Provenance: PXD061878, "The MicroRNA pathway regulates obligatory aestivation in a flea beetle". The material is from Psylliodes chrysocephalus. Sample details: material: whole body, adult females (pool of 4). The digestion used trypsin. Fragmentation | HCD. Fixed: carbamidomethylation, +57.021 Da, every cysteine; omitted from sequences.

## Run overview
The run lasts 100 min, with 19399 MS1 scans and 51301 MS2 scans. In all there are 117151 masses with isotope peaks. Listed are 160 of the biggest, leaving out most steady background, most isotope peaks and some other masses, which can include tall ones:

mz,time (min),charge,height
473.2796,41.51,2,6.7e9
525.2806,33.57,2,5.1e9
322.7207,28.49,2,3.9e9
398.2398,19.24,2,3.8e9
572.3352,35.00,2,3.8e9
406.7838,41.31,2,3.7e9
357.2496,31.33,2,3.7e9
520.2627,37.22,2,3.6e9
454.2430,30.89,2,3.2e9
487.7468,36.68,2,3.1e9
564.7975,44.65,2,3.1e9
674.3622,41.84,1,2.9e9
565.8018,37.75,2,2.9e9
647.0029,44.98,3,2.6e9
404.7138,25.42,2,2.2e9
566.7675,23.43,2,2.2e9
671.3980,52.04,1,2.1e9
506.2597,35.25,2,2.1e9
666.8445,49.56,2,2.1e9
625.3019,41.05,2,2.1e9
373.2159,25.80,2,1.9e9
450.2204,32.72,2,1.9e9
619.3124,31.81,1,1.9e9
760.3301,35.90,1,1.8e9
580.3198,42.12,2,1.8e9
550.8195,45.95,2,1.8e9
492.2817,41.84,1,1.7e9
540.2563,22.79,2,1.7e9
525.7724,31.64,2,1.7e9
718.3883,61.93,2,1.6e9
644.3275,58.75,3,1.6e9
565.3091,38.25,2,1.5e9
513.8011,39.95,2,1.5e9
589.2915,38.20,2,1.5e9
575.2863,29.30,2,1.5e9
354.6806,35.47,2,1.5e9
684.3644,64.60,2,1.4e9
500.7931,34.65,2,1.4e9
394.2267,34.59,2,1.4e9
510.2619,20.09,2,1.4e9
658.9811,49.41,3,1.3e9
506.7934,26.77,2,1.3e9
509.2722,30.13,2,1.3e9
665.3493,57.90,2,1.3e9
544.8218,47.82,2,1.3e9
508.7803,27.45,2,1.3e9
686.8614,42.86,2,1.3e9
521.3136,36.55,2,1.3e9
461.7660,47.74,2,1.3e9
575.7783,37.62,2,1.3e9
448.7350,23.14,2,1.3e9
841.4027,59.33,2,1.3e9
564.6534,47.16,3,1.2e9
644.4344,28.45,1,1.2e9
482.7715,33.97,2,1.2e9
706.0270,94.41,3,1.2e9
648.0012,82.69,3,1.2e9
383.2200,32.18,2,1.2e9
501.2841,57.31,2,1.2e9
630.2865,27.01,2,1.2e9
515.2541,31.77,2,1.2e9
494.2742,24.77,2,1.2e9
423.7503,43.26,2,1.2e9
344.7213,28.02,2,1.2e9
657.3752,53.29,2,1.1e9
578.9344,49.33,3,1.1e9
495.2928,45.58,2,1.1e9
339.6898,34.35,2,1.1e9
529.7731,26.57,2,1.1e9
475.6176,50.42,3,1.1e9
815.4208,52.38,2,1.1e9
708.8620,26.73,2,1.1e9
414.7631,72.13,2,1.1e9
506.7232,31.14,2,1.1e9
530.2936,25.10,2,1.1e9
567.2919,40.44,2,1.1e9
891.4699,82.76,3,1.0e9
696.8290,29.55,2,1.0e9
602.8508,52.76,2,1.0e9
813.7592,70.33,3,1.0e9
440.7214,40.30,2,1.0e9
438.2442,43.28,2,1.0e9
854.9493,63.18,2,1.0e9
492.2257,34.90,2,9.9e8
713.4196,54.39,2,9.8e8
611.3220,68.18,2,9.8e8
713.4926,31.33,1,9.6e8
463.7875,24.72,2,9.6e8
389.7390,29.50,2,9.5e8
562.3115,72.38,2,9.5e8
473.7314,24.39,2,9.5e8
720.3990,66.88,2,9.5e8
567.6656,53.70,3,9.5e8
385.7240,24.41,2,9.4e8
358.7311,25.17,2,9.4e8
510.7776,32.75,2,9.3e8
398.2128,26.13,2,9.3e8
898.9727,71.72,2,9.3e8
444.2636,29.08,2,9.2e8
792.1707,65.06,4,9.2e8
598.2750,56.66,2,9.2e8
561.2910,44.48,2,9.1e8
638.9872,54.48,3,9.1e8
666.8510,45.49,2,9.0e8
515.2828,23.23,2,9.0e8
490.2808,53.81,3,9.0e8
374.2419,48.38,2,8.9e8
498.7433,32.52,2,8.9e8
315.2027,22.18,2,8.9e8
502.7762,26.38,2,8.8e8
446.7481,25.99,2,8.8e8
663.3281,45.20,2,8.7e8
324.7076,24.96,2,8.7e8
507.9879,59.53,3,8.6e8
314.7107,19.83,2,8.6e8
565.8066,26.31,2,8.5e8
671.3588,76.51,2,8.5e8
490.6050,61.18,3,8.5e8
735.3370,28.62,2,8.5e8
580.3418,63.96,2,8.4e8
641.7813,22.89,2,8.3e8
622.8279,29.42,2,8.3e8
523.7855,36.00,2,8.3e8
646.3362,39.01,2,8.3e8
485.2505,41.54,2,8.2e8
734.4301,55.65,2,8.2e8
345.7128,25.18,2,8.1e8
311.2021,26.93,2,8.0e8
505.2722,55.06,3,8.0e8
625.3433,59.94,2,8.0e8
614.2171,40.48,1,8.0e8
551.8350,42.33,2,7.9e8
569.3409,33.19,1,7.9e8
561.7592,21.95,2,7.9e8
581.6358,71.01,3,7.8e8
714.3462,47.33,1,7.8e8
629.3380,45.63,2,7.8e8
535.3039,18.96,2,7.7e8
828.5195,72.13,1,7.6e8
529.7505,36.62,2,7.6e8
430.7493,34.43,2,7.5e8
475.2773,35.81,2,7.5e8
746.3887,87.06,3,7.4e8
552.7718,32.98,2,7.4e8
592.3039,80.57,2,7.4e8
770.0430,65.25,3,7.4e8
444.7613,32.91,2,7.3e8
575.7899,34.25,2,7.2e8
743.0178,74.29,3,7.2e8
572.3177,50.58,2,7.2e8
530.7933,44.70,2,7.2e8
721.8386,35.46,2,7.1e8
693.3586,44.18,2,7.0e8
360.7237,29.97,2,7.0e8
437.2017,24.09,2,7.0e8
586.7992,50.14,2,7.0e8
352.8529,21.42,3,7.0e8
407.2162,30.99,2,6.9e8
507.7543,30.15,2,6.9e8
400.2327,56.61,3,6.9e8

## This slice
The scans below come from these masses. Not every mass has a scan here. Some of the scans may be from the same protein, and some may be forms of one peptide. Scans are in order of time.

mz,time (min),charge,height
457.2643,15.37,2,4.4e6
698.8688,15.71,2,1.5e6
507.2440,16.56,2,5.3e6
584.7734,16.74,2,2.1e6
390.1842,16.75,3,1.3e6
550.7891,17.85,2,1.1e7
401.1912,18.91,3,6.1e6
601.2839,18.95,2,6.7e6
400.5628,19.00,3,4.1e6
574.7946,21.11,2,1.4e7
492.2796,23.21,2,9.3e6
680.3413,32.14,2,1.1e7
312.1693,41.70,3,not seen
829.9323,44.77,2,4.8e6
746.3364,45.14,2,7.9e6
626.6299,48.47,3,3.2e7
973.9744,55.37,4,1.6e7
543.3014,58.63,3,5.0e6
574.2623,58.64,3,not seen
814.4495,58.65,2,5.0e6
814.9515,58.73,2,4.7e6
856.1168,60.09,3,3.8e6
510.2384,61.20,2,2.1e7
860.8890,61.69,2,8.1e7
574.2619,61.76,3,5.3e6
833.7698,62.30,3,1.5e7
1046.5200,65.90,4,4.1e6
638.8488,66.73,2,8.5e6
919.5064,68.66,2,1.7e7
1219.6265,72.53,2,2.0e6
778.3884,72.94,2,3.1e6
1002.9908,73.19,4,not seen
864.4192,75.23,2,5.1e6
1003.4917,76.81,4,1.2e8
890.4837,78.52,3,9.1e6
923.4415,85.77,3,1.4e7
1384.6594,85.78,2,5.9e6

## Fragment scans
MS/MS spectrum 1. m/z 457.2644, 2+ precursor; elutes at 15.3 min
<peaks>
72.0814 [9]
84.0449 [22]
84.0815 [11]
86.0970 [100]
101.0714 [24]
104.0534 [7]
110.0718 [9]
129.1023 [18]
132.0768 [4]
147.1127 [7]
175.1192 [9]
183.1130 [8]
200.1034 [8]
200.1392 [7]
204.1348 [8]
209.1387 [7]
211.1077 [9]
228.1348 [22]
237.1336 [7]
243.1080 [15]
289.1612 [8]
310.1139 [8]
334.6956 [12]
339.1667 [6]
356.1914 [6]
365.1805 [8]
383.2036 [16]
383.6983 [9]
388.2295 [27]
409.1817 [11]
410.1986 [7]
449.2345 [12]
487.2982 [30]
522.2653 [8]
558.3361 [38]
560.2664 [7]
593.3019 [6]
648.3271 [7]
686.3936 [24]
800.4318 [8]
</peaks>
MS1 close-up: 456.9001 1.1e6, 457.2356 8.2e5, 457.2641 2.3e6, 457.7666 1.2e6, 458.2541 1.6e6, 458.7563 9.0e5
Top candidate: INQAVVNR
Est. probability: 99%
Annotation:
86.0970	L/I immonium
558.3361	y5
487.2982	y4
388.2295	y3
686.3936	y6
101.0714	Q immonium
84.0449	Q-NH3 immonium
228.1348	b2
243.1080	NQ internal
175.1192	y1
72.0814	V immonium
211.1077	b2-NH3
800.4318	y7
289.1612	y2
200.1034	QA internal
410.1986	b4-NH3
200.1392	a2
339.1667	b3-NH3
356.1914	b3

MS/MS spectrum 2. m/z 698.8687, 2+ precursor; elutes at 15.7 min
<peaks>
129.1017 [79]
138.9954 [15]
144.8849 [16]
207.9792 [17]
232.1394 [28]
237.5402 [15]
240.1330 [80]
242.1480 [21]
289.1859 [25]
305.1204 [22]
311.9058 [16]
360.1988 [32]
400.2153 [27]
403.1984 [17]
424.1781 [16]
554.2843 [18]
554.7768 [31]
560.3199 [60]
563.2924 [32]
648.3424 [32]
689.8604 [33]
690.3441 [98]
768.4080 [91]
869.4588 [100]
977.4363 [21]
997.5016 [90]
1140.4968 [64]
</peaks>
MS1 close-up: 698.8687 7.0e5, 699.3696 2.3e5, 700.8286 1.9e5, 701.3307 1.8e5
Top candidate: TGLQQTAHTVQGR
Est. probability: 99%
Annotation:
869.4588	y8
690.3441	precursor-NH3(2+)
768.4080	y7
997.5016	y9
560.3199	y5
689.8604	precursor-H2O(2+)
563.2924	y10(2+)
648.3424	y12(2+)
360.1988	y3
554.7768	y10-NH3(2+)
232.1394	y2
400.2153	b4
242.1480	LQ internal
554.2843	y10-H2O(2+)

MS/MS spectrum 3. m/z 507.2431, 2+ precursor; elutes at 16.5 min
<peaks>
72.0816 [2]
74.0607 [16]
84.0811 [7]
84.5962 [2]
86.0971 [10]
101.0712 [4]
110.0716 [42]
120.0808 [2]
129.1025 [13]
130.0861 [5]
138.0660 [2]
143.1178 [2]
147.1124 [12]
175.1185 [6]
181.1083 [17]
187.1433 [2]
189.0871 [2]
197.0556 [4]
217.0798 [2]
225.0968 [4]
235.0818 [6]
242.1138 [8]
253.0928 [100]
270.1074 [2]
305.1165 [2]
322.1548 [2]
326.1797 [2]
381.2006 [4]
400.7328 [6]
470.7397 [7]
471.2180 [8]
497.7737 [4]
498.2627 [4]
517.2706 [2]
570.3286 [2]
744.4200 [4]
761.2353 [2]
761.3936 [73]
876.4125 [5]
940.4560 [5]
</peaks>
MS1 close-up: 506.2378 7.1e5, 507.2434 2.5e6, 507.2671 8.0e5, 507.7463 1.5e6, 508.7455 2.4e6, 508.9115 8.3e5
Top candidate: HDPFSSPAR
Est. probability: 95%
Annotation:
253.0928	b2
761.3936	y7
110.0716	H immonium
175.1185	y1
235.0818	b2-H2O
876.4125	y8
225.0968	a2
381.2006	y7(2+)
120.0808	F immonium
322.1548	a3
517.2706	y5
326.1797	y3-NH3

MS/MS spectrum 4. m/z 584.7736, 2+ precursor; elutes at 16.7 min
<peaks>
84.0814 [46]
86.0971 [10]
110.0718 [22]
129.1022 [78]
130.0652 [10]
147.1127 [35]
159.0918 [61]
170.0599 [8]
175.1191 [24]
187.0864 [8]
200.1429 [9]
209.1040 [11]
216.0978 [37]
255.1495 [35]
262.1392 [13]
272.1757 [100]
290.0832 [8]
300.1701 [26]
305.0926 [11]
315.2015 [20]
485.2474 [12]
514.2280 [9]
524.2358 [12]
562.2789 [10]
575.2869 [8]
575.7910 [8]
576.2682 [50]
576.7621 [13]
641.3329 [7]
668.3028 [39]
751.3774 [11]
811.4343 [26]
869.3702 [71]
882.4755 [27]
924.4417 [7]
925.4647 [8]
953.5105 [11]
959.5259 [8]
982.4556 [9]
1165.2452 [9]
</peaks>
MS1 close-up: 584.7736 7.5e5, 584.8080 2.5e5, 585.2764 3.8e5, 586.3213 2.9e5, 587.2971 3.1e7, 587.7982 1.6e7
Top candidate: WLSNPGHDDK
Est. probability: 95%
Annotation:
272.1757	a2
129.1022	y1-H2O
869.3702	y8
159.0918	W immonium
84.0814	K-NH3 immonium
668.3028	y6
147.1127	y1
300.1701	b2
110.0718	H immonium
262.1392	y2
86.0971	L/I immonium
982.4556	y9
514.2280	y4

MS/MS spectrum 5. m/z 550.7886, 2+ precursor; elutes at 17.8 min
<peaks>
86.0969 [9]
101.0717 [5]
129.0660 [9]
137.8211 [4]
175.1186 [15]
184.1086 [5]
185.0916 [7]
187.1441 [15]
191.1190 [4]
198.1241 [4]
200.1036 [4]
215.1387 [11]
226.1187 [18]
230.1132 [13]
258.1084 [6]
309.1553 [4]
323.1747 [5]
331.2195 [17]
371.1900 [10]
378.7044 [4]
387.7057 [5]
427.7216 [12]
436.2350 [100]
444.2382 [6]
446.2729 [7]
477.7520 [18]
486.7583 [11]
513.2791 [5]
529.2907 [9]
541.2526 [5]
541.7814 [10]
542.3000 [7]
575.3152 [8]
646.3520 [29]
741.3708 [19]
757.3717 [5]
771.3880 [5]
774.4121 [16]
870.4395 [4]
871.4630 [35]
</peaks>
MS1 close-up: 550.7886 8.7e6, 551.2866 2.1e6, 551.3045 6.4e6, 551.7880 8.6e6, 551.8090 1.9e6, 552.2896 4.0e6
Top candidate: GATPQAESLAR
Est. probability: 99%
Annotation:
436.2350	y8(2+)
871.4630	y8
646.3520	y6
477.7520	y9-H2O(2+)
226.1187	PQ internal
774.4121	y7
175.1186	y1
230.1132	b3
427.7216	y8-NH3(2+)
486.7583	y9(2+)
541.7814	precursor-H2O(2+)
129.0660	b2
86.0969	L/I immonium
575.3152	y5
446.2729	y4
387.7057	y7(2+)
101.0717	a2
200.1036	QA internal
378.7044	y7-H2O(2+)
309.1553	b4-H2O
198.1241	PQ-CO internal

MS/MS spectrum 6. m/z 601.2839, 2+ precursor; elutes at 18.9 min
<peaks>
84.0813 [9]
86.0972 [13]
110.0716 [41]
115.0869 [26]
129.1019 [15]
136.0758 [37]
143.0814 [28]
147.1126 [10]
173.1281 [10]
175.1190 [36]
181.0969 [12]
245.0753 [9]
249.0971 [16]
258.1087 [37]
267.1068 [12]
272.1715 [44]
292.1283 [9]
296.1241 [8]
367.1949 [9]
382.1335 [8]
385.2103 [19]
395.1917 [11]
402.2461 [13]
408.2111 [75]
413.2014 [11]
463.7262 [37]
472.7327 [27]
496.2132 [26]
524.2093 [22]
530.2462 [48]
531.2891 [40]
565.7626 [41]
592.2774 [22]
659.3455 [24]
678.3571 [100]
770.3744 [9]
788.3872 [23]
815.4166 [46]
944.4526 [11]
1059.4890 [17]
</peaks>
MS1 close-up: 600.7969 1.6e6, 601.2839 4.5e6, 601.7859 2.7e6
Top candidate: AADEHFENLR
Est. probability: 99%
Annotation:
678.3571	y5
408.2111	y6(2+)
530.2462	y8(2+)
815.4166	y6
565.7626	y9(2+)
110.0716	H immonium
531.2891	y4
258.1087	b3
463.7262	y7-H2O(2+)
175.1190	y1
143.0814	b2
472.7327	y7(2+)
115.0869	a2
496.2132	a5
524.2093	b5
592.2774	precursor-H2O(2+)
1059.4890	y8
249.0971	EH-H2O internal
402.2461	y3
86.0972	L/I immonium
267.1068	EH internal
944.4526	y7
245.0753	DE internal
382.1335	DEH internal

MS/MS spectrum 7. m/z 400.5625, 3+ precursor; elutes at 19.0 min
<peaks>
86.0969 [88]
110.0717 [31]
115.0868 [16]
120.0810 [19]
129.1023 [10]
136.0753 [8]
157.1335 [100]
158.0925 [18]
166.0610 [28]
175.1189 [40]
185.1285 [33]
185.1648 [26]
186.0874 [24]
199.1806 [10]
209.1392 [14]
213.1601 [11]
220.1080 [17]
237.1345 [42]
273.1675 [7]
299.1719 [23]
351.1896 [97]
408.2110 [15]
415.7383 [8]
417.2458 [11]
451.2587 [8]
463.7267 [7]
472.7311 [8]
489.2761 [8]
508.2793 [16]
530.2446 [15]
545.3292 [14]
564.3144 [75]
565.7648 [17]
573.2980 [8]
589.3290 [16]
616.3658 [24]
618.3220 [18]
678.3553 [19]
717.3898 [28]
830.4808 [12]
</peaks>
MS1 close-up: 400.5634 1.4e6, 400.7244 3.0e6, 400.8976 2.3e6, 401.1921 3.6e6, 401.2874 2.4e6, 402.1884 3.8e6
Top candidate: AINAIVEEGRK
Est. probability: 99%
Annotation:
157.1335	a2
86.0969	L/I immonium
185.1285	b2
717.3898	y6
299.1719	b3
618.3220	y5
508.2793	y9(2+)
830.4808	y7
129.1023	y1-H2O
489.2761	y4
415.7383	y7(2+)
451.2587	y8(2+)

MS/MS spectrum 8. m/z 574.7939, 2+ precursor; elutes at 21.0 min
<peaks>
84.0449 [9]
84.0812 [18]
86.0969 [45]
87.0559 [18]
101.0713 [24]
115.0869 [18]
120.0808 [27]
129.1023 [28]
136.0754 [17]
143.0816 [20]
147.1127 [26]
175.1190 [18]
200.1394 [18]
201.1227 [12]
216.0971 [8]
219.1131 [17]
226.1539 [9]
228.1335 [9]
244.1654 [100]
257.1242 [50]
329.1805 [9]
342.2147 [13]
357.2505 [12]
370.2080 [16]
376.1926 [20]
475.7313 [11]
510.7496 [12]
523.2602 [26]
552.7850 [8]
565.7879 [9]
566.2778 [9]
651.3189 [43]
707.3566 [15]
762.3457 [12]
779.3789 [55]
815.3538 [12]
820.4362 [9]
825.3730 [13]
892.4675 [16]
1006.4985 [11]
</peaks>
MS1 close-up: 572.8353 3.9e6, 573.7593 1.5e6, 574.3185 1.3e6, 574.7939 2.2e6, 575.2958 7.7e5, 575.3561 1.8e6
Top candidate: AANLQQFSNR
Est. probability: 99%
Annotation:
779.3789	y6
257.1242	b3
86.0969	L/I immonium
651.3189	y5
120.0808	F immonium
523.2602	y4
101.0713	Q immonium
376.1926	y3
143.0816	b2
200.1394	NL-CO internal
87.0559	N immonium
175.1190	y1
115.0869	a2
370.2080	b4
892.4675	y7
342.2147	a4
762.3457	y6-NH3
1006.4985	y8
228.1335	NL internal
566.2778	precursor-NH3(2+)
84.0449	Q-NH3 immonium
565.7879	precursor-H2O(2+)

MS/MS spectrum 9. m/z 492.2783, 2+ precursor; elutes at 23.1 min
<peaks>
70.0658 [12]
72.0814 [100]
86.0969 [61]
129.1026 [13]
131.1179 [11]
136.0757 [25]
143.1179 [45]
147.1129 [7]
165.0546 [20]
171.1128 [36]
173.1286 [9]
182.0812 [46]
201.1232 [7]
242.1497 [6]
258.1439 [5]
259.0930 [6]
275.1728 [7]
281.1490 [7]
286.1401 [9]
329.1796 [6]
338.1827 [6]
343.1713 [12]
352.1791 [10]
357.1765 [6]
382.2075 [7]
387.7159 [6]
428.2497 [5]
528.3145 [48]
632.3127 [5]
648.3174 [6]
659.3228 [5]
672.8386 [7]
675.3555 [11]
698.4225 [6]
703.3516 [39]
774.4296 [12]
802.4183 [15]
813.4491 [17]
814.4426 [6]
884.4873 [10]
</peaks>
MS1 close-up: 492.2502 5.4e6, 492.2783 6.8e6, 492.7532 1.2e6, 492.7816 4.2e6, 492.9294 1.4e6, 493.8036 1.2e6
Top candidate: VADGLPGVQK
Est. probability: 99%
Annotation:
72.0814	V immonium
86.0969	L/I immonium
528.3145	y5
143.1179	a2
171.1128	b2
813.4491	y8
129.1026	y1-H2O
70.0658	P immonium
884.4873	y9
286.1401	b3
147.1129	y1
275.1728	y2
382.2075	PGVQ internal
698.4225	y7
357.1765	ADGL internal
258.1439	a3

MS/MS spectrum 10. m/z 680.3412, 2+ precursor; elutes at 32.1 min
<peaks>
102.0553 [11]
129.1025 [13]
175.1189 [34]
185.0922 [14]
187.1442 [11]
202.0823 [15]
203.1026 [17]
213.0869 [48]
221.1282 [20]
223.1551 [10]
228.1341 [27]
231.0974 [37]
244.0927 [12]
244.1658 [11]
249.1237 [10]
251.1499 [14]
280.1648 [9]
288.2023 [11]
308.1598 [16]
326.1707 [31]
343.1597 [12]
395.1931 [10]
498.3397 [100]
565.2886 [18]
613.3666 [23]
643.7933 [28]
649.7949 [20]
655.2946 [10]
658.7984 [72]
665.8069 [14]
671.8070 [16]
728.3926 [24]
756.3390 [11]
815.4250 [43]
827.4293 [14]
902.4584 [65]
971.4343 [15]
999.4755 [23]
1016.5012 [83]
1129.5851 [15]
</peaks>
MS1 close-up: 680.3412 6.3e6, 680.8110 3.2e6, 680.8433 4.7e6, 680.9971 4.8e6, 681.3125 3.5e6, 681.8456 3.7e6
Top candidate: ETINSSDDPILR
Est. probability: 99%
Annotation:
498.3397	y4
1016.5012	y9
902.4584	y8
213.0869	b2-H2O
815.4250	y7
231.0974	b2
175.1189	y1
326.1707	b3-H2O
228.1341	IN internal
728.3926	y6
613.3666	y5
999.4755	y9-NH3
203.1026	a2
1129.5851	y10
202.0823	NS internal
102.0553	a1
288.2023	y2

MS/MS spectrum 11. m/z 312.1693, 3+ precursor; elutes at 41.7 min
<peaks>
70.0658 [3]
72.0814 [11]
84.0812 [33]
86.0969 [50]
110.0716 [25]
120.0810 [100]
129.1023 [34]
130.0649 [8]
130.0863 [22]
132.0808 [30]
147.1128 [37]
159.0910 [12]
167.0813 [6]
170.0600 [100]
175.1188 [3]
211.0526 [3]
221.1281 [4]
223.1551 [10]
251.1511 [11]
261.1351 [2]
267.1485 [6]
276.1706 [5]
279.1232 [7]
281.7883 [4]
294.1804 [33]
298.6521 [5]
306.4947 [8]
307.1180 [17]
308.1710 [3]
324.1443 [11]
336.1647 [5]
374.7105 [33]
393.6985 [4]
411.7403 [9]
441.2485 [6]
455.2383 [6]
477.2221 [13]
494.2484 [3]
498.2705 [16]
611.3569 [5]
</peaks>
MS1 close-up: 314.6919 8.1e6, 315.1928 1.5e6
Top candidate: WHLGFFK
Est. probability: 99%
Annotation:
120.0810	F immonium
86.0969	L/I immonium
147.1128	y1
129.1023	y1-H2O
84.0812	K-NH3 immonium
294.1804	y2
374.7105	y6(2+)
110.0716	H immonium
130.0863	y1-NH3
498.2705	y4
159.0910	W immonium
324.1443	b2
251.1511	HL internal
223.1551	HL-CO internal
306.4947	precursor-NH3(3+)
455.2383	HLGF internal
441.2485	y3
276.1706	y2-H2O
611.3569	y5
221.1281	y3(2+)
308.1710	HLG internal
494.2484	b4

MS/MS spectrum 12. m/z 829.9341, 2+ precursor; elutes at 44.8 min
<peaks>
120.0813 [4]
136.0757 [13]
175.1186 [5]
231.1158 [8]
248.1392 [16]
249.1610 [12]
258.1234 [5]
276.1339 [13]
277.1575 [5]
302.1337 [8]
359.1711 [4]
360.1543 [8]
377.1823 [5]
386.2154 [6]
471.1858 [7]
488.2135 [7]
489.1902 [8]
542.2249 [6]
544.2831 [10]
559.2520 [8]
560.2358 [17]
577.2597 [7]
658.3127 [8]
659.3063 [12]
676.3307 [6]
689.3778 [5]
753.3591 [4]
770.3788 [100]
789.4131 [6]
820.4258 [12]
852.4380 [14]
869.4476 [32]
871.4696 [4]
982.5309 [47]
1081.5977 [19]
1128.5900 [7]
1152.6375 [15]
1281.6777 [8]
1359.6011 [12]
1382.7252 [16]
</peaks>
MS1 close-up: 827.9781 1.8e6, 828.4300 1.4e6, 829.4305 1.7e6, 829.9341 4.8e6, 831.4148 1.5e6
Top candidate: QFTEAVLVPEGTPNR isolated at M+1
Est. probability: 99%
Annotation:
770.3788	y7
982.5309	y9
869.4476	y8
1081.5977	y10
560.2358	b5-NH3
1382.7252	y13
248.1392	a2
1152.6375	y11
276.1339	b2
659.3063	b6-NH3
820.4258	precursor-H2O(2+)
544.2831	y5
658.3127	b6-H2O
559.2520	b5-H2O
360.1543	b3-NH3
302.1337	TEA internal
1281.6777	y12
488.2135	b4-H2O
577.2597	b5
676.3307	b6
789.4131	b7
386.2154	y3
258.1234	b2-H2O
377.1823	b3
175.1186	y1
359.1711	b3-H2O
753.3591	y7-NH3
120.0813	F immonium

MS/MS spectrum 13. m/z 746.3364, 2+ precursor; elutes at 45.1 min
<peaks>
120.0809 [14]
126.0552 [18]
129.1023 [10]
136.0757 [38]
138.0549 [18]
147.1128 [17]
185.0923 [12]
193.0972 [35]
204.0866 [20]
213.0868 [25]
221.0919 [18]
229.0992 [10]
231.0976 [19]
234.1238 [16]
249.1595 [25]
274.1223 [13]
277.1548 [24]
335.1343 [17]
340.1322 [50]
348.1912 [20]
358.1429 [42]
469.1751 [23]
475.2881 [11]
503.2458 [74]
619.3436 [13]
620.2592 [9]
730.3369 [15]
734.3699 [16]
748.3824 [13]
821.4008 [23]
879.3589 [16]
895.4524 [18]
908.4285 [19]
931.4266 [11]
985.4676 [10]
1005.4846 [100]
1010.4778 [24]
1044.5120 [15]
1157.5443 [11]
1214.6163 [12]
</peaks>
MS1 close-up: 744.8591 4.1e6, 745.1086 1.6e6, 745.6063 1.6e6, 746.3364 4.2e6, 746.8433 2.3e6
Top candidate: GYNFDFETSNGIK
Est. probability: 90%
Annotation:
136.0757	Y immonium
193.0972	a2
1010.4778	y9
221.0919	b2
895.4524	y8
147.1128	y1
335.1343	b3
120.0809	F immonium
748.3824	y7
619.3436	y6
1157.5443	y10
129.1023	y1-H2O

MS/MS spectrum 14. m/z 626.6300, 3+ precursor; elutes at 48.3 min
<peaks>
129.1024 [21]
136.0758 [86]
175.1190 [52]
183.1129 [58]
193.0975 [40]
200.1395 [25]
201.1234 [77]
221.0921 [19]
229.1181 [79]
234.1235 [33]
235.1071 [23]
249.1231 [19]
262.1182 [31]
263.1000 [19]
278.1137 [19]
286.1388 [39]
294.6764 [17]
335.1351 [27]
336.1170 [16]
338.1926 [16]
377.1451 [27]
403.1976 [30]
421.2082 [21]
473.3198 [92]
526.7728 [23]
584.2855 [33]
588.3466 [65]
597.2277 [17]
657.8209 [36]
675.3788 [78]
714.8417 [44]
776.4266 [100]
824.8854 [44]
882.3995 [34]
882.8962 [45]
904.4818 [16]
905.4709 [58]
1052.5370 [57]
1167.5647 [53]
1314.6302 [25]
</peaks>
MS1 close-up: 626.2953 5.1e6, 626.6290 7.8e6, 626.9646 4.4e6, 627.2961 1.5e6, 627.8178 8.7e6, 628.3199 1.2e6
Top candidate: LDGYNFDFETSN[Deamidated]GIKR isolated at M+1
Est. probability: 55%
Annotation:
776.4266	y7
473.3198	y4
136.0758	Y immonium
229.1181	b2
675.3788	y6
201.1234	a2
588.3466	y5
905.4709	y8
1052.5370	y9
1167.5647	y10
175.1190	y1
882.8962	y15(2+) M+1
714.8417	y12(2+)
824.8854	y14(2+)
193.0975	GY-CO internal
286.1388	b3
657.8209	y11(2+)
882.3995	y15(2+)
584.2855	y10(2+)
234.1235	NF-CO internal
262.1182	NF internal
377.1451	NFD internal
335.1351	GYN internal
200.1395	y3-NH3(2+)
1314.6302	y11
526.7728	y9(2+)
221.0921	GY internal
278.1137	YN internal
294.6764	y5(2+)
336.1170	DGY internal
338.1926	y6(2+)

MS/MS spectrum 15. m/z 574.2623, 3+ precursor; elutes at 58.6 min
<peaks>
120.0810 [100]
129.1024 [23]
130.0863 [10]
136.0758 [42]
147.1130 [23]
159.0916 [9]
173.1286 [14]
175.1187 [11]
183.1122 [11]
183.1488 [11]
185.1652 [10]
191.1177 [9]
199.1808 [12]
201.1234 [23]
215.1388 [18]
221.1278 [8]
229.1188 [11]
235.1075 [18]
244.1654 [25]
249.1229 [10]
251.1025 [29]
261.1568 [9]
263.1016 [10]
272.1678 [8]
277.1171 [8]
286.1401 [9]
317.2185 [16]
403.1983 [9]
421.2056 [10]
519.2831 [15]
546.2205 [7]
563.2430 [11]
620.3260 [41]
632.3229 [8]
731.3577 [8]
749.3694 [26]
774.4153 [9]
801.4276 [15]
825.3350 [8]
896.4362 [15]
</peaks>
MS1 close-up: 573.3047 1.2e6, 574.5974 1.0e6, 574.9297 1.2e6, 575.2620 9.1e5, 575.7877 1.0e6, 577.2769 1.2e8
Top candidate: LDGYNFDFETSN[Deamidated]GIK
Est. probability: 98%
Annotation:
120.0810	F immonium
136.0758	Y immonium
620.3260	y6
749.3694	y7
201.1234	a2
129.1024	y1-H2O
147.1130	y1
235.1075	FD-CO internal
317.2185	y3
519.2831	y5
896.4362	y8
563.2430	b5
229.1188	b2
249.1229	FE-CO internal
130.0863	y1-NH3
263.1016	FD internal
286.1401	b3
731.3577	y7-H2O
825.3350	b7
277.1171	FE internal
546.2205	b5-NH3

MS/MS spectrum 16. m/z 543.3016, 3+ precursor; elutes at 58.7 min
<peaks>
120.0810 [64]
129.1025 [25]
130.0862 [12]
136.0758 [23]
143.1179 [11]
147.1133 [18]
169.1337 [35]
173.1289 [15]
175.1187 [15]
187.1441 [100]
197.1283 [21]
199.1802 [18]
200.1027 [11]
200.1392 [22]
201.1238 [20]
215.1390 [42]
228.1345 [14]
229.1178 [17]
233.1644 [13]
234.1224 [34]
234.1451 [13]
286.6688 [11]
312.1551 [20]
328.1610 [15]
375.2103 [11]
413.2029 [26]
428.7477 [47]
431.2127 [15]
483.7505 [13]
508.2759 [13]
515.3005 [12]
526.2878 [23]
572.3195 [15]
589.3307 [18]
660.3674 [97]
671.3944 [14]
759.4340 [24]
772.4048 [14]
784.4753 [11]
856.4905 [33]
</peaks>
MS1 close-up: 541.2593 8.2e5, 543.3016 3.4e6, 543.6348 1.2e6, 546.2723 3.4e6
Top candidate: TIESILDPVAQQVSK
Est. probability: 99%
Annotation:
187.1441	a2
660.3674	y6
428.7477	y8(2+)
215.1390	b2
856.4905	y8
413.2029	b4-H2O
129.1025	y1-H2O
759.4340	y7
526.2878	b5-H2O
200.1392	QV-CO internal
197.1283	b2-H2O
201.1238	SI internal
312.1551	DPV internal
147.1133	y1
589.3307	y5
229.1178	LD internal
328.1610	AQQ internal
173.1289	SI-CO internal
431.2127	b4
228.1345	QV internal
772.4048	b7
234.1451	y2
130.0862	y1-NH3
200.1027	AQ internal

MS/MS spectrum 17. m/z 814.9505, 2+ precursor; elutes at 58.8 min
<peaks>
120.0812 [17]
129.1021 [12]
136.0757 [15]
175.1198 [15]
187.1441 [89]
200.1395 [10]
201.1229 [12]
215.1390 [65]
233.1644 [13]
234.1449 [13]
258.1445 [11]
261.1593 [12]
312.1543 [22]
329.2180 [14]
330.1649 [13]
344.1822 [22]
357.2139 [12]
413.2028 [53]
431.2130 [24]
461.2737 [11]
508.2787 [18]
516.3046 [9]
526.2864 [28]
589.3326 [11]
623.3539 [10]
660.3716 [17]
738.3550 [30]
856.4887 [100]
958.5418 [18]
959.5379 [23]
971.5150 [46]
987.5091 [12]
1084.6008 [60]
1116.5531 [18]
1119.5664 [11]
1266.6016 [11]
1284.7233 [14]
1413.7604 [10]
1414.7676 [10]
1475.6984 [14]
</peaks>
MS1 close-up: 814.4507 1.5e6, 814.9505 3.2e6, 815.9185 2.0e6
Top candidate: TIESILDPVAQQVSK isolated at M+1
Est. probability: 99%
Annotation:
856.4887	y8
187.1441	a2
215.1390	b2
1084.6008	y10
413.2028	b4-H2O
971.5150	y9
526.2864	b5-H2O
431.2130	b4
344.1822	b3
312.1543	DPV internal
660.3716	y6
1284.7233	y12
234.1449	y2
330.1649	IES internal
201.1229	SI internal
129.1021	y1-H2O
589.3326	y5
461.2737	y4
1414.7676	y13 M+1
623.3539	PVAQQV internal
1413.7604	y13

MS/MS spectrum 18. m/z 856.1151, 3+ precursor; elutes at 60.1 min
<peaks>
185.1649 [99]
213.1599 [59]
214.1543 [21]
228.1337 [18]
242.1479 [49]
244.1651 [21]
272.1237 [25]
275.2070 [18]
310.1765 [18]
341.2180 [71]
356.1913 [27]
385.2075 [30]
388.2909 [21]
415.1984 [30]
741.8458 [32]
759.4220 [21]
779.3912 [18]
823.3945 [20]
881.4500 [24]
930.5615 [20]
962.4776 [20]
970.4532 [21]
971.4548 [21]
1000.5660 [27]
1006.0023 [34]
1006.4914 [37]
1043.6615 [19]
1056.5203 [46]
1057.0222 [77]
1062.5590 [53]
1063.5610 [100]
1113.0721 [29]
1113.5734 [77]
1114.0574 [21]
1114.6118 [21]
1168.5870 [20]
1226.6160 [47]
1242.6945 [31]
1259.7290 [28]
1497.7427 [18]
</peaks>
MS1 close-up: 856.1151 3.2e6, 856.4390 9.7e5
Top candidate: VLQLTSYDEEQSELDNLTVLKK isolated at M+1
Est. probability: 90%
Annotation:
185.1649	a2
1057.0222	y18(2+) M+1
1113.5734	y19(2+) M+1
341.2180	b3
213.1599	b2
1056.5203	y18(2+)
1006.0023	y17(2+)
1242.6945	y11-NH3
1113.0721	y19(2+)
1259.7290	y11
388.2909	y3
962.4776	y16(2+)
1168.5870	y20-NH3(2+)
930.5615	y8
1043.6615	y9
275.2070	y2

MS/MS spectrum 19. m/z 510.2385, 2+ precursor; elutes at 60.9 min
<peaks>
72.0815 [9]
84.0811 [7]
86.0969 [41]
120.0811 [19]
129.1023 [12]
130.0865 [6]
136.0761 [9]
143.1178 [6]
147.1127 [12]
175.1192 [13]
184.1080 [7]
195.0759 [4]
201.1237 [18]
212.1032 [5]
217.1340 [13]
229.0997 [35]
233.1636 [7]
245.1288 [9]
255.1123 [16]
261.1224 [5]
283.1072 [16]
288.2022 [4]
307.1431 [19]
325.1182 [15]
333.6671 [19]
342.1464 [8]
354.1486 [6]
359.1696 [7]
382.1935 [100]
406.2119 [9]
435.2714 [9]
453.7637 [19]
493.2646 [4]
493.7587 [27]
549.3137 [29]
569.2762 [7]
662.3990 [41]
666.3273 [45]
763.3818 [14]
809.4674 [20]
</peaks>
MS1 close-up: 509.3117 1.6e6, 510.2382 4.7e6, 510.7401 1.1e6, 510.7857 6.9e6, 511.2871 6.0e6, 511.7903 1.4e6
Top candidate: not identified
Seems to contain ions of: NPFLNFLR (2+, m/z 510.78): y1 175.1192, b2 212.1032, y2 288.2022, b3 359.1696, y3 435.2714, y4 549.3137, y5 662.3990, y6 809.4674

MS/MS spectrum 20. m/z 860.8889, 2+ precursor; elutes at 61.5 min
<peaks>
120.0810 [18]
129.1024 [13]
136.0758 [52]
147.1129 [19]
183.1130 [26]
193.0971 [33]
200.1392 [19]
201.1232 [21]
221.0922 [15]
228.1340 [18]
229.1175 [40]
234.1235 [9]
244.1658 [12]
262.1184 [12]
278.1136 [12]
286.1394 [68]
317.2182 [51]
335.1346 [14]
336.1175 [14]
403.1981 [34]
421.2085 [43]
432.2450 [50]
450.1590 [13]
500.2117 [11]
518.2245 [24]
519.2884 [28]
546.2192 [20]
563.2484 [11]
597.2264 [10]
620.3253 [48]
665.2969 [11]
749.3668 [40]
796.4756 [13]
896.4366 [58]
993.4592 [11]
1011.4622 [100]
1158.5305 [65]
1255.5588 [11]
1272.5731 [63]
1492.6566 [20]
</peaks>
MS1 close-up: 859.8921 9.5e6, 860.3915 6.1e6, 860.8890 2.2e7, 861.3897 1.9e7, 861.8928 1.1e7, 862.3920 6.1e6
The same neutral mass as scan 15, in a different charge state, but 3 min later. The peaks in common include scan 15's b2, b3, b5, y1, y3, y6, y7 and y8.
Top candidate: LDGYNFDFETSN[Deamidated]GIK
Est. probability: 99%
Annotation:
1011.4622	y9
286.1394	b3
1158.5305	y10
1272.5731	y11
896.4366	y8
136.0758	Y immonium
317.2182	y3
432.2450	y4
620.3253	y6
229.1175	b2
749.3668	y7
193.0971	GY-CO internal
201.1232	a2
1492.6566	y13
546.2192	b5-NH3
147.1129	y1
120.0810	F immonium
221.0922	GY internal
335.1346	GYN internal
336.1175	DGY internal
129.1024	y1-H2O
450.1590	DGYN internal
278.1136	YN internal
262.1184	NF internal
563.2484	b5
993.4592	y9-H2O
234.1235	NF-CO internal

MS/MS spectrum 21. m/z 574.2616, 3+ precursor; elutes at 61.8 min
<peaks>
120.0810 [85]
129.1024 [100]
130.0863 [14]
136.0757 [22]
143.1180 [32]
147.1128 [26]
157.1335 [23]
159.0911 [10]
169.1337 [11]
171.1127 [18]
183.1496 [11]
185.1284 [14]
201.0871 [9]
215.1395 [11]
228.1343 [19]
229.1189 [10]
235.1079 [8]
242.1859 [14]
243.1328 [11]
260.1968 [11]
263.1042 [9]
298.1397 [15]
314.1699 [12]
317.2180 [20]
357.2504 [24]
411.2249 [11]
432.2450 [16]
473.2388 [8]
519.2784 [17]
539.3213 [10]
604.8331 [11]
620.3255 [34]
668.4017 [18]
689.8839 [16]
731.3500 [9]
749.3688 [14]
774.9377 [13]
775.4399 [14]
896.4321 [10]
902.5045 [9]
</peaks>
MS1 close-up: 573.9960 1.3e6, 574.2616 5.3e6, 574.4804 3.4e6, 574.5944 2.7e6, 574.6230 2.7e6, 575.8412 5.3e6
The same neutral mass as scan 20, in a different charge state and at about the same time. The peaks in common include that scan's b2, y1, y3, y4, y6, y7 and y8.
Top candidate: LDGYNFDFETSN[Deamidated]GIK
Est. probability: 99%
Annotation:
129.1024	y1-H2O
120.0810	F immonium
620.3255	y6
147.1128	y1
136.0757	Y immonium
317.2180	y3
519.2784	y5
432.2450	y4
130.0863	y1-NH3
749.3688	y7
242.1859	y2-H2O
260.1968	y2
896.4321	y8
229.1189	b2
731.3500	y7-H2O

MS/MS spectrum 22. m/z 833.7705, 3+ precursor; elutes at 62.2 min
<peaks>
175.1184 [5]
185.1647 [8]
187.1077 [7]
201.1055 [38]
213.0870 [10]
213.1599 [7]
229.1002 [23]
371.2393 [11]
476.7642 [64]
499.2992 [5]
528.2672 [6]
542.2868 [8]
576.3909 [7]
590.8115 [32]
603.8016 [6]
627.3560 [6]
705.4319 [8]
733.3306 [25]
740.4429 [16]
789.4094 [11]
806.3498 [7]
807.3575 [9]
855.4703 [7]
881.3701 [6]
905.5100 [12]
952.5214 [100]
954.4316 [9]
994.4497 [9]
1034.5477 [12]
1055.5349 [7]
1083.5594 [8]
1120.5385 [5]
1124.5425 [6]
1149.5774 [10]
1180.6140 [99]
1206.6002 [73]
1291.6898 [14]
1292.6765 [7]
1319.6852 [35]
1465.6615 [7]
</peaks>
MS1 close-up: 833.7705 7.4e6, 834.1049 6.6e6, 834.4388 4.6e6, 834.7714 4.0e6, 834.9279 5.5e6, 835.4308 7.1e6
Top candidate: LVILHEEAEDGIPMPDLQQPVR
Est. probability: 99%
Annotation:
952.5214	y8
1180.6140	y10
1206.6002	b11
476.7642	y8(2+)
201.1055	PM-CO internal
1319.6852	b12
590.8115	y10(2+)
229.1002	PM internal
740.4429	y6
1291.6898	a12
1034.5477	b9
905.5100	b8
371.2393	y3
1149.5774	b10
213.0870	PD internal
185.1647	a2
1083.5594	y9
542.2868	y9(2+)
705.4319	b6
213.1599	b2
855.4703	y7
576.3909	b5
627.3560	y5
603.8016	b11(2+)
175.1184	y1
499.2992	y4

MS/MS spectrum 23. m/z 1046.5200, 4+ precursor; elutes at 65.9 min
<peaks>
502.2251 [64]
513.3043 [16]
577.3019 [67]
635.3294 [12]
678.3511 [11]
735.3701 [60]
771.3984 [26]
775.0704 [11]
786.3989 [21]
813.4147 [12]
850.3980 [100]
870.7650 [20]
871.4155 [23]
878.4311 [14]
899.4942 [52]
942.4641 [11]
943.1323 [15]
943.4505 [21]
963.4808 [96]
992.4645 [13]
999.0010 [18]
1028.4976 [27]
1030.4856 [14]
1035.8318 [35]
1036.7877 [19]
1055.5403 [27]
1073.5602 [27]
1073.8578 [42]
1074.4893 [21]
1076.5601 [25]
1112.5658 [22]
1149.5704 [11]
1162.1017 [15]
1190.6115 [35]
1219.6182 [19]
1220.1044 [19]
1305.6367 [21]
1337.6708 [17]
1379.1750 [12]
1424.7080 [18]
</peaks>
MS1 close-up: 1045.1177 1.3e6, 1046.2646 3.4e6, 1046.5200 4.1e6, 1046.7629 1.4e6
Top candidate: RTEN[Deamidated]GVLKPGTDKENDQLLNVDGDFSFNLLDGTPM[Oxidation]SVK isolated at M+2
Est. probability: 90%
Annotation:
850.3980	y8
963.4808	y9
577.3019	y5
502.2251	b4
735.3701	y7
899.4942	b8
1035.8318	b28(3+)
1190.6115	y11
1055.5403	b19(2+)
771.3984	b7
1076.5601	y10
1112.5658	b20(2+)
1305.6367	b24(2+)
786.3989	y14(2+)
870.7650	b24(3+)
1219.6182	b22(2+)
999.0010	b18(2+)
1424.7080	y13
1337.6708	y12
513.3043	y5-CH4SO
1162.1017	b21(2+)
878.4311	b16(2+)
635.3294	b12(2+)
1379.1750	b25(2+)
813.4147	b22(3+)
942.4641	b17(2+)
678.3511	y6
1149.5704	y21(2+)
775.0704	b21(3+)

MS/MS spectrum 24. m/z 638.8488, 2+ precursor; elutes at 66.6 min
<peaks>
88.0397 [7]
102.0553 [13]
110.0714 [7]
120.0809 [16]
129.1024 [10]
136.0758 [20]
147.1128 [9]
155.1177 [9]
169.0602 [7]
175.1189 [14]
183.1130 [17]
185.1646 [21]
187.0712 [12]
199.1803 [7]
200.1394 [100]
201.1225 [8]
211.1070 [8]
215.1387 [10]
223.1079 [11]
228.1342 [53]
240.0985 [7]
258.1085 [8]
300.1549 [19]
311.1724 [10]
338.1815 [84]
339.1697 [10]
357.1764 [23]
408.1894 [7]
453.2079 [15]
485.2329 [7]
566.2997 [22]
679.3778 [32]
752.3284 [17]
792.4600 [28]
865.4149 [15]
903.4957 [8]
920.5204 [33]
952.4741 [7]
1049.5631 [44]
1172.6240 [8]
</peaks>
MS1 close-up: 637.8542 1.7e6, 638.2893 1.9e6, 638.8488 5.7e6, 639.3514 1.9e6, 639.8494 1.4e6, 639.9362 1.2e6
Top candidate: NLEQLLLDYR
Est. probability: 99%
Annotation:
200.1394	a2
338.1815	y2
228.1342	b2
1049.5631	y8
920.5204	y7
679.3778	y5
792.4600	y6
357.1764	b3
136.0758	Y immonium
453.2079	y3
175.1189	y1
102.0553	E immonium
339.1697	b3-H2O
903.4957	y7-NH3
258.1085	EQ internal
211.1070	b2-NH3
240.0985	EQ-H2O internal
88.0397	D immonium
485.2329	b4

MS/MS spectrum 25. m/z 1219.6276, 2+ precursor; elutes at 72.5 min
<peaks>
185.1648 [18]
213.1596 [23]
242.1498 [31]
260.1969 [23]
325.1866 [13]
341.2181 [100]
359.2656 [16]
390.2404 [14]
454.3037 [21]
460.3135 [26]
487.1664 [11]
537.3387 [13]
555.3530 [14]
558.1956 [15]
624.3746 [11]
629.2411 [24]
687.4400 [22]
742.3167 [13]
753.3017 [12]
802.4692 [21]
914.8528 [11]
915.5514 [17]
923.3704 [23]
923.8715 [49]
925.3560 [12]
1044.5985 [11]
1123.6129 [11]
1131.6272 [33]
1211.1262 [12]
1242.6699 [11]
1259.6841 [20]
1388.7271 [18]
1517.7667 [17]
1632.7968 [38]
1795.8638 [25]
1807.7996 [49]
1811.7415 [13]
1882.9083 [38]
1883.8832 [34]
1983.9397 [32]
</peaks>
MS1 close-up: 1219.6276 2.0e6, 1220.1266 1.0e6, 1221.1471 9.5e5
Top candidate: VLQLTSYDEEQSELDNLTVLK isolated at M+1
Est. probability: 99%
Annotation:
341.2181	b3
1882.9083	y16
1632.7968	y14
1131.6272	y10
1983.9397	y17
242.1498	LQ internal
460.3135	y4
1795.8638	y15
260.1969	y2
213.1596	b2
687.4400	y6
802.4692	y7
454.3037	b4
1259.6841	y11
185.1648	a2
1388.7271	y12
915.5514	y8
1517.7667	y13
359.2656	y3
555.3530	b5
537.3387	b5-H2O
1044.5985	y9
624.3746	b6-H2O

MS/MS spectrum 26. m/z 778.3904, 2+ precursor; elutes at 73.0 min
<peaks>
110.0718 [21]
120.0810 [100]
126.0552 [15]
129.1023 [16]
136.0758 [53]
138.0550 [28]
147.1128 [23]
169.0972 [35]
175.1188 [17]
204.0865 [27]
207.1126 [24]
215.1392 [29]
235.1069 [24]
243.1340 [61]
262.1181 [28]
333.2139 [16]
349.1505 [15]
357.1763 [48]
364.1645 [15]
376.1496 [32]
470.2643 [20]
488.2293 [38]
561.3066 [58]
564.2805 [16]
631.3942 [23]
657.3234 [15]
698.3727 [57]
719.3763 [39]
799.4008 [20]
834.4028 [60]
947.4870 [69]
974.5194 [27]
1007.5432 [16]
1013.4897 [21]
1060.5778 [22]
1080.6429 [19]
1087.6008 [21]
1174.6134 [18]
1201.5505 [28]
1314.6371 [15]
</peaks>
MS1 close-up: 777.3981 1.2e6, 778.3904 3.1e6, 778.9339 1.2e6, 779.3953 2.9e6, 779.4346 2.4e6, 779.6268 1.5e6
Top candidate: FSFNLLDGTPMSVK
Est. probability: 90%
Annotation:
120.0810	F immonium
947.4870	y9
834.4028	y8
561.3066	y5
719.3763	y7
207.1126	a2
235.1069	b2
147.1128	y1
1060.5778	y10
1174.6134	y11
333.2139	y3
129.1023	y1-H2O
349.1505	SFN internal
364.1645	b3-H2O

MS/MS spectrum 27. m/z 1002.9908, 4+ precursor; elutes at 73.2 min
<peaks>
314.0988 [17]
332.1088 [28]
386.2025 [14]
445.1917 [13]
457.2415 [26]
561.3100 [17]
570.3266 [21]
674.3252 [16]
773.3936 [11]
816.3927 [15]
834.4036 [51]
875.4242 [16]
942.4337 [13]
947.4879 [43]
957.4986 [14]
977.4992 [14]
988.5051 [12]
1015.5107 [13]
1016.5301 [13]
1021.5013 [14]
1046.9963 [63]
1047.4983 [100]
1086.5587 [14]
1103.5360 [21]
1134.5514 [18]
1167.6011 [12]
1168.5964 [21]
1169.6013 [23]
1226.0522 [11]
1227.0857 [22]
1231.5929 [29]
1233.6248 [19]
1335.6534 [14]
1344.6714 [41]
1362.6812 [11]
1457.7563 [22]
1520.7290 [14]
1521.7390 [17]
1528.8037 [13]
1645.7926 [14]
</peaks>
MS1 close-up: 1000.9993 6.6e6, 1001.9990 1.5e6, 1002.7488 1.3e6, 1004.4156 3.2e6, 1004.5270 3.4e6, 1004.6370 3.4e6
Top candidate: TEN[Deamidated]GVLKPGTDKENDQLLNVDGDFSFNLLDGTPMSVK
Est. probability: 40%
Next best: TENGVLKPGTDKEN[Deamidated]DQLLNVDGDFSFNLLDGTPMSVK (10%)
Annotation for the leading candidate:
834.4036	y8
947.4879	y9
561.3100	y5
816.3927	y8-H2O
1335.6534	b25-H2O(2+)
1021.5013	b28(3+)
1645.7926	b30(2+)
977.4992	b18(2+)

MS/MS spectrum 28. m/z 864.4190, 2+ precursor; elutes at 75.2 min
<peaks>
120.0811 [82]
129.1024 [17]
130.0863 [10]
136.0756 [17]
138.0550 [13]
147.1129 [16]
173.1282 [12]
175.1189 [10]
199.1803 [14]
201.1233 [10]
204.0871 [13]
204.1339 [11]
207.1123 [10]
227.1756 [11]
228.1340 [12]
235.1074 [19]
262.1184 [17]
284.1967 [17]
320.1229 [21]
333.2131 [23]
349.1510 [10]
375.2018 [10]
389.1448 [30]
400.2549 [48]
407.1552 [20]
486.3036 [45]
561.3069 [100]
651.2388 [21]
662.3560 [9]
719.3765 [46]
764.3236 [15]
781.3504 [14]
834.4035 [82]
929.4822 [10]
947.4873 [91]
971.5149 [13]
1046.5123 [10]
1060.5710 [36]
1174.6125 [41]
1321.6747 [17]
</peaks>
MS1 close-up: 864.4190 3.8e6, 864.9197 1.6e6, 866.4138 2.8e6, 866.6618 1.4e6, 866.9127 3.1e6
Against scan 26, this peptide measures about 172.06 Da heavier. Shared peaks include that scan's y1, y3, y5, y7, y8, y9, y10 and y11. Moved by the same mass: that scan's b2 to 407.1552 (b4 here).
Top candidate: GDFSFNLLDGTPMSVK
Est. probability: 99%
Annotation:
561.3069	y5
947.4873	y9
834.4035	y8
120.0811	F immonium
719.3765	y7
1174.6125	y11
1060.5710	y10
389.1448	b4-H2O
333.2131	y3
320.1229	b3
651.2388	b6-NH3
407.1552	b4
235.1074	FS internal
262.1184	FN internal
1321.6747	y12
129.1024	y1-H2O
147.1129	y1
764.3236	b7-NH3
781.3504	b7
199.1803	LL-CO internal
228.1340	NL internal
227.1756	LL internal
207.1123	FS-CO internal
375.2018	FNL internal
929.4822	y9-H2O
130.0863	y1-NH3
349.1510	SFN internal
662.3560	y6

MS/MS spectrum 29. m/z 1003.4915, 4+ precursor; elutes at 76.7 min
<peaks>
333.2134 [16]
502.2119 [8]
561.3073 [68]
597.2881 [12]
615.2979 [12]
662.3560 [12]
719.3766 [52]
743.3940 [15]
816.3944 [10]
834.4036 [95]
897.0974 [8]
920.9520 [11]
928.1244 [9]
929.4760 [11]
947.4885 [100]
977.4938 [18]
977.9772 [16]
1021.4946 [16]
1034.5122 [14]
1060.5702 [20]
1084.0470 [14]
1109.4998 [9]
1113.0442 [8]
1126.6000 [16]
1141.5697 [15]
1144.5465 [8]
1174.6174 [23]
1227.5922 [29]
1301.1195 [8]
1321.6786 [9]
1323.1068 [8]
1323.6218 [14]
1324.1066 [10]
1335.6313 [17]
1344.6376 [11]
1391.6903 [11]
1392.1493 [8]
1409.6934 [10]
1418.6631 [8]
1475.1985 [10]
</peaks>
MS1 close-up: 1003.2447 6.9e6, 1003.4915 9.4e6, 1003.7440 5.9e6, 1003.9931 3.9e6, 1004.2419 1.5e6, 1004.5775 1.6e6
Top candidate: TEN[Deamidated]GVLKPGTDKENDQLLNVDGDFSFNLLDGTPMSVK isolated at M+2
Est. probability: 90%
Annotation:
947.4885	y9
834.4036	y8
561.3073	y5
719.3766	y7
1227.5922	b23(2+)
1174.6174	y11
1060.5702	y10
977.4938	b18(2+)
1335.6313	b25-H2O(2+)
333.2134	y3
1021.4946	b28(3+)
743.3940	b7
1141.5697	b21(2+)
1084.0470	b20(2+)
1034.5122	b19(2+)
662.3560	y6
615.2979	b6
597.2881	b6-H2O
929.4760	y9-H2O
920.9520	b17(2+)
1391.6903	y13-NH3
1344.6376	b25(2+)
1475.1985	b27(2+)
816.3944	y8-H2O
1321.6786	y12
502.2119	b5
1301.1195	b24(2+)

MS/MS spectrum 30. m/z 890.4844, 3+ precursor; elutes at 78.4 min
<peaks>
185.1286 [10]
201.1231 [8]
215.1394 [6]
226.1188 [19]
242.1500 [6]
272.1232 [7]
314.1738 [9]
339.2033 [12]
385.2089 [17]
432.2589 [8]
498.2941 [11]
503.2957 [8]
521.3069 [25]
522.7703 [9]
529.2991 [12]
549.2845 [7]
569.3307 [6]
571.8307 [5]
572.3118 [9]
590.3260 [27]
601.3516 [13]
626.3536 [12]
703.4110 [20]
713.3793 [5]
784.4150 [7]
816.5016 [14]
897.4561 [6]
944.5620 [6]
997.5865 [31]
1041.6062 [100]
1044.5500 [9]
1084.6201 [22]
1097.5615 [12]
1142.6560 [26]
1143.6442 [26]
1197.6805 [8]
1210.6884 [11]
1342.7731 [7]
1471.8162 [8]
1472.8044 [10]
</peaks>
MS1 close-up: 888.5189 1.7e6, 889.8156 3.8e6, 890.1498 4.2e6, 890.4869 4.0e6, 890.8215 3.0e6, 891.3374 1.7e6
Top candidate: LAEALQSAANQVESLTPQLISAGSIR isolated at M+2
Est. probability: 99%
Annotation:
1041.6062	y10
590.3260	y6
1142.6560	y11
521.3069	y10(2+)
703.4110	y7
226.1188	PQ internal
385.2089	b4
816.5016	y8
1097.5615	b11
339.2033	PQL internal
626.3536	b6
498.2941	b5
185.1286	b2
572.3118	y6-H2O
314.1738	b3
432.2589	y4
503.2957	y5
201.1231	SL internal
1471.8162	y14
272.1232	AEA internal
1342.7731	y13
784.4150	b8
242.1500	LQ internal
215.1394	LT internal
944.5620	y9
713.3793	b7
571.8307	y11(2+)

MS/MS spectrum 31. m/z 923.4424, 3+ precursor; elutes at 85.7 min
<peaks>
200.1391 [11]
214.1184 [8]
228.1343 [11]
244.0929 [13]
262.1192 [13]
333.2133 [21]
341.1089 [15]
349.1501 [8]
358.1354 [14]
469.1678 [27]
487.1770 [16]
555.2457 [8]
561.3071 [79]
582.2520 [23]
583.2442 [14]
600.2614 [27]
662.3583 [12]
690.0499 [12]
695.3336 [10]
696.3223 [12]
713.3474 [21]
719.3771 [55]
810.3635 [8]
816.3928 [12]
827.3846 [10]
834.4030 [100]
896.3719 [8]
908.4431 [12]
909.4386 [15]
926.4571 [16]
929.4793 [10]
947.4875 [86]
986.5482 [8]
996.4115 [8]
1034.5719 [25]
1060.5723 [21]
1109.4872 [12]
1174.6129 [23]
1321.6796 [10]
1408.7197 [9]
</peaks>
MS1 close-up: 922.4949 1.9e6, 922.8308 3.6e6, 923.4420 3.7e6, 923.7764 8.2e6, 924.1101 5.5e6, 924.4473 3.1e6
Compared with scan 28, the neutral mass is about 1040.48 Da heavier. The peaks in common include scan 28's y5, y6, y7, y8, y9, y10, y11 and y12.
Top candidate: ENDQLLNVDGDFSFNLLDGTPMSVK
Est. probability: 99%
Annotation:
834.4030	y8
947.4875	y9
561.3071	y5
719.3771	y7
469.1678	b4-H2O
600.2614	b5
582.2520	b5-H2O
1174.6129	y11
333.2133	y3
1060.5723	y10
713.3474	b6
487.1770	b4
926.4571	b8
909.4386	b8-NH3
341.1089	b3-H2O
358.1354	NDQ internal
244.0929	b2
262.1192	FN internal
696.3223	b6-NH3
816.3928	y8-H2O
908.4431	b8-H2O
662.3583	y6
200.1391	LN-CO internal
228.1343	LN internal
827.3846	b7
695.3336	b6-H2O
1321.6796	y12
929.4793	y9-H2O
1408.7197	y13
810.3635	b7-NH3
349.1501	SFN internal
214.1184	NV internal

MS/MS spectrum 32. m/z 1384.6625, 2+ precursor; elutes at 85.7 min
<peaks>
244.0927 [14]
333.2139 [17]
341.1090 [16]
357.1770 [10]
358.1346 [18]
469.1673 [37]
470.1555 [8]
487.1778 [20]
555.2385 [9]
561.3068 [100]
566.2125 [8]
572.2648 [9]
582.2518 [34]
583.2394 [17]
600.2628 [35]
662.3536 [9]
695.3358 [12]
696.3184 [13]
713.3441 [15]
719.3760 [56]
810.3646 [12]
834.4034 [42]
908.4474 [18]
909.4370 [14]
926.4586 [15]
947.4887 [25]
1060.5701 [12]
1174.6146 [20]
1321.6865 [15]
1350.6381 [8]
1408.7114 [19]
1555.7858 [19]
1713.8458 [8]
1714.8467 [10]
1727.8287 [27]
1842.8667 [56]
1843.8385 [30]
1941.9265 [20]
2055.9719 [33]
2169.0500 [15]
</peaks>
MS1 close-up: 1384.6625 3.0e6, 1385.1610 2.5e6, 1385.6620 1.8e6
Same neutral mass as scan 31, at another charge and at about the same time. Recurring here: scan 31's y6, y7, y8, y9, y10, y11, y12 and y13.
Top candidate: ENDQLLNVDGDFSFNLLDGTPMSVK
Est. probability: 99%
Annotation:
561.3068	y5
1842.8667	y17
719.3760	y7
834.4034	y8
469.1673	b4-H2O
600.2628	b5
582.2518	b5-H2O
2055.9719	y19
1727.8287	y16
947.4887	y9
1941.9265	y18
487.1778	b4
1174.6146	y11
1408.7114	y13
1555.7858	y14
358.1346	NDQ internal
908.4474	b8-H2O
333.2139	y3
583.2394	b5-NH3
341.1090	b3-H2O
926.4586	b8
1321.6865	y12
2169.0500	y20
713.3441	b6
909.4370	b8-NH3
244.0927	b2
696.3184	b6-NH3
695.3358	b6-H2O
1060.5701	y10
810.3646	b7-NH3
357.1770	DQL internal
572.2648	a5
662.3536	y6
470.1555	b4-NH3

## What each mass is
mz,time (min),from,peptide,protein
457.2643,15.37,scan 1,INQAVVNR,Vinculin (A0A9P0G8R2)
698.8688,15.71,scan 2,TGLQQTAHTVQGR,Vinculin (A0A9P0G8R2)
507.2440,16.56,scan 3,HDPFSSPAR,Vinculin (A0A9P0G8R2)
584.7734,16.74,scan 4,WLSNPGHDDK,Vinculin (A0A9P0G8R2)
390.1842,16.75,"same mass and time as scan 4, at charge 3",WLSNPGHDDK,Vinculin (A0A9P0G8R2)
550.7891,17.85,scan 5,GATPQAESLAR,Vinculin (A0A9P0G8R2)
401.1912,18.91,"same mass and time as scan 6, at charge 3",AADEHFENLR,Vinculin (A0A9P0G8R2)
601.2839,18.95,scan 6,AADEHFENLR,Vinculin (A0A9P0G8R2)
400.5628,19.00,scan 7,AINAIVEEGRK,Vinculin (A0A9P0G8R2)
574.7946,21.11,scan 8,AANLQQFSNR,Vinculin (A0A9P0G8R2)
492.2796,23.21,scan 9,VADGLPGVQK,Vinculin (A0A9P0G8R2)
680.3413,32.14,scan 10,ETINSSDDPILR,Vinculin (A0A9P0G8R2)
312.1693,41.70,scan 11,WHLGFFK,Sulfatase N-terminal domain-containing protein (A0A9P0GA30)
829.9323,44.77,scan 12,QFTEAVLVPEGTPNR isolated at M+1,Vinculin (A0A9P0G8R2)
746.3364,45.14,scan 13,GYNFDFETSNGIK,Uncharacterized protein (A0A9P0CME9)
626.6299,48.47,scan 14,LDGYNFDFETSN[Deamidated]GIKR isolated at M+1 (uncertain),"Uncharacterized protein (A0A9P0CME9), if the peptide is right"
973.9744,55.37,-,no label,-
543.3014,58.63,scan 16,TIESILDPVAQQVSK,Vinculin (A0A9P0G8R2)
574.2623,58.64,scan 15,LDGYNFDFETSN[Deamidated]GIK,Uncharacterized protein (A0A9P0CME9)
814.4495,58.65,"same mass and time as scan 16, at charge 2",TIESILDPVAQQVSK,Vinculin (A0A9P0G8R2)
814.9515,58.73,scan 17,TIESILDPVAQQVSK isolated at M+1,Vinculin (A0A9P0G8R2)
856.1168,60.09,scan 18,VLQLTSYDEEQSELDNLTVLKK isolated at M+1,Vinculin (A0A9P0G8R2)
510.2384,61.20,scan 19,no label,-
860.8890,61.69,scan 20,LDGYNFDFETSN[Deamidated]GIK,Uncharacterized protein (A0A9P0CME9)
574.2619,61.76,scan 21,LDGYNFDFETSN[Deamidated]GIK,Uncharacterized protein (A0A9P0CME9)
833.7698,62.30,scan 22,LVILHEEAEDGIPMPDLQQPVR,Vinculin (A0A9P0G8R2)
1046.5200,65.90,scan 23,RTEN[Deamidated]GVLKPGTDKENDQLLNVDGDFSFNLLDGTPM[Oxidation]SVK isolated at M+2,Uncharacterized protein (A0A9P0CME9)
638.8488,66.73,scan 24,NLEQLLLDYR,Sulfatase N-terminal domain-containing protein (A0A9P0GA30)
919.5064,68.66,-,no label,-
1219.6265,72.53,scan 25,VLQLTSYDEEQSELDNLTVLK isolated at M+1,Vinculin (A0A9P0G8R2)
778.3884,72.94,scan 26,FSFNLLDGTPMSVK,Uncharacterized protein (A0A9P0CME9)
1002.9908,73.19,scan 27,TEN[Deamidated]GVLKPGTDKENDQLLNVDGDFSFNLLDGTPMSVK (only a guess),"Uncharacterized protein (A0A9P0CME9), if the peptide is right"
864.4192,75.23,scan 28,GDFSFNLLDGTPMSVK,Uncharacterized protein (A0A9P0CME9)
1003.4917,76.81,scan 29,TEN[Deamidated]GVLKPGTDKENDQLLNVDGDFSFNLLDGTPMSVK isolated at M+2,Uncharacterized protein (A0A9P0CME9)
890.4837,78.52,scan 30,LAEALQSAANQVESLTPQLISAGSIR isolated at M+2,Vinculin (A0A9P0G8R2)
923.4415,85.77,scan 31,ENDQLLNVDGDFSFNLLDGTPMSVK,Uncharacterized protein (A0A9P0CME9)
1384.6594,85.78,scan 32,ENDQLLNVDGDFSFNLLDGTPMSVK,Uncharacterized protein (A0A9P0CME9)

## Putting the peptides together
- Scans 1, 2, 3, 4, 5, 6, 7, 8, 9, 10, 12, 16, 17, 18, 22, 25 and 30: 16 peptides of Vinculin (PSYICH_LOCUS3225, A0A9P0G8R2). These scans cover residues 8-44, 59-70, 96-104, 246-267, 343-353, 376-388, 395-404, 410-430, 479-486, 500-514, 522-531, 550-575 and 583-592 of its 1021 residues.
- Scans 11 and 24: 2 peptides of Sulfatase N-terminal domain-containing protein (PSYICH_LOCUS4130, A0A9P0GA30). These scans cover residues 124-130 and 518-527 of its 620 residues.
- Scans 13, 15, 20, 21, 23, 26, 28, 29, 31 and 32: 7 peptides of Uncharacterized protein (PSYICH_LOCUS6101, A0A9P0CME9). These scans cover residues 40-92 of its 114 residues. Scans 14 and 27 may belong here too.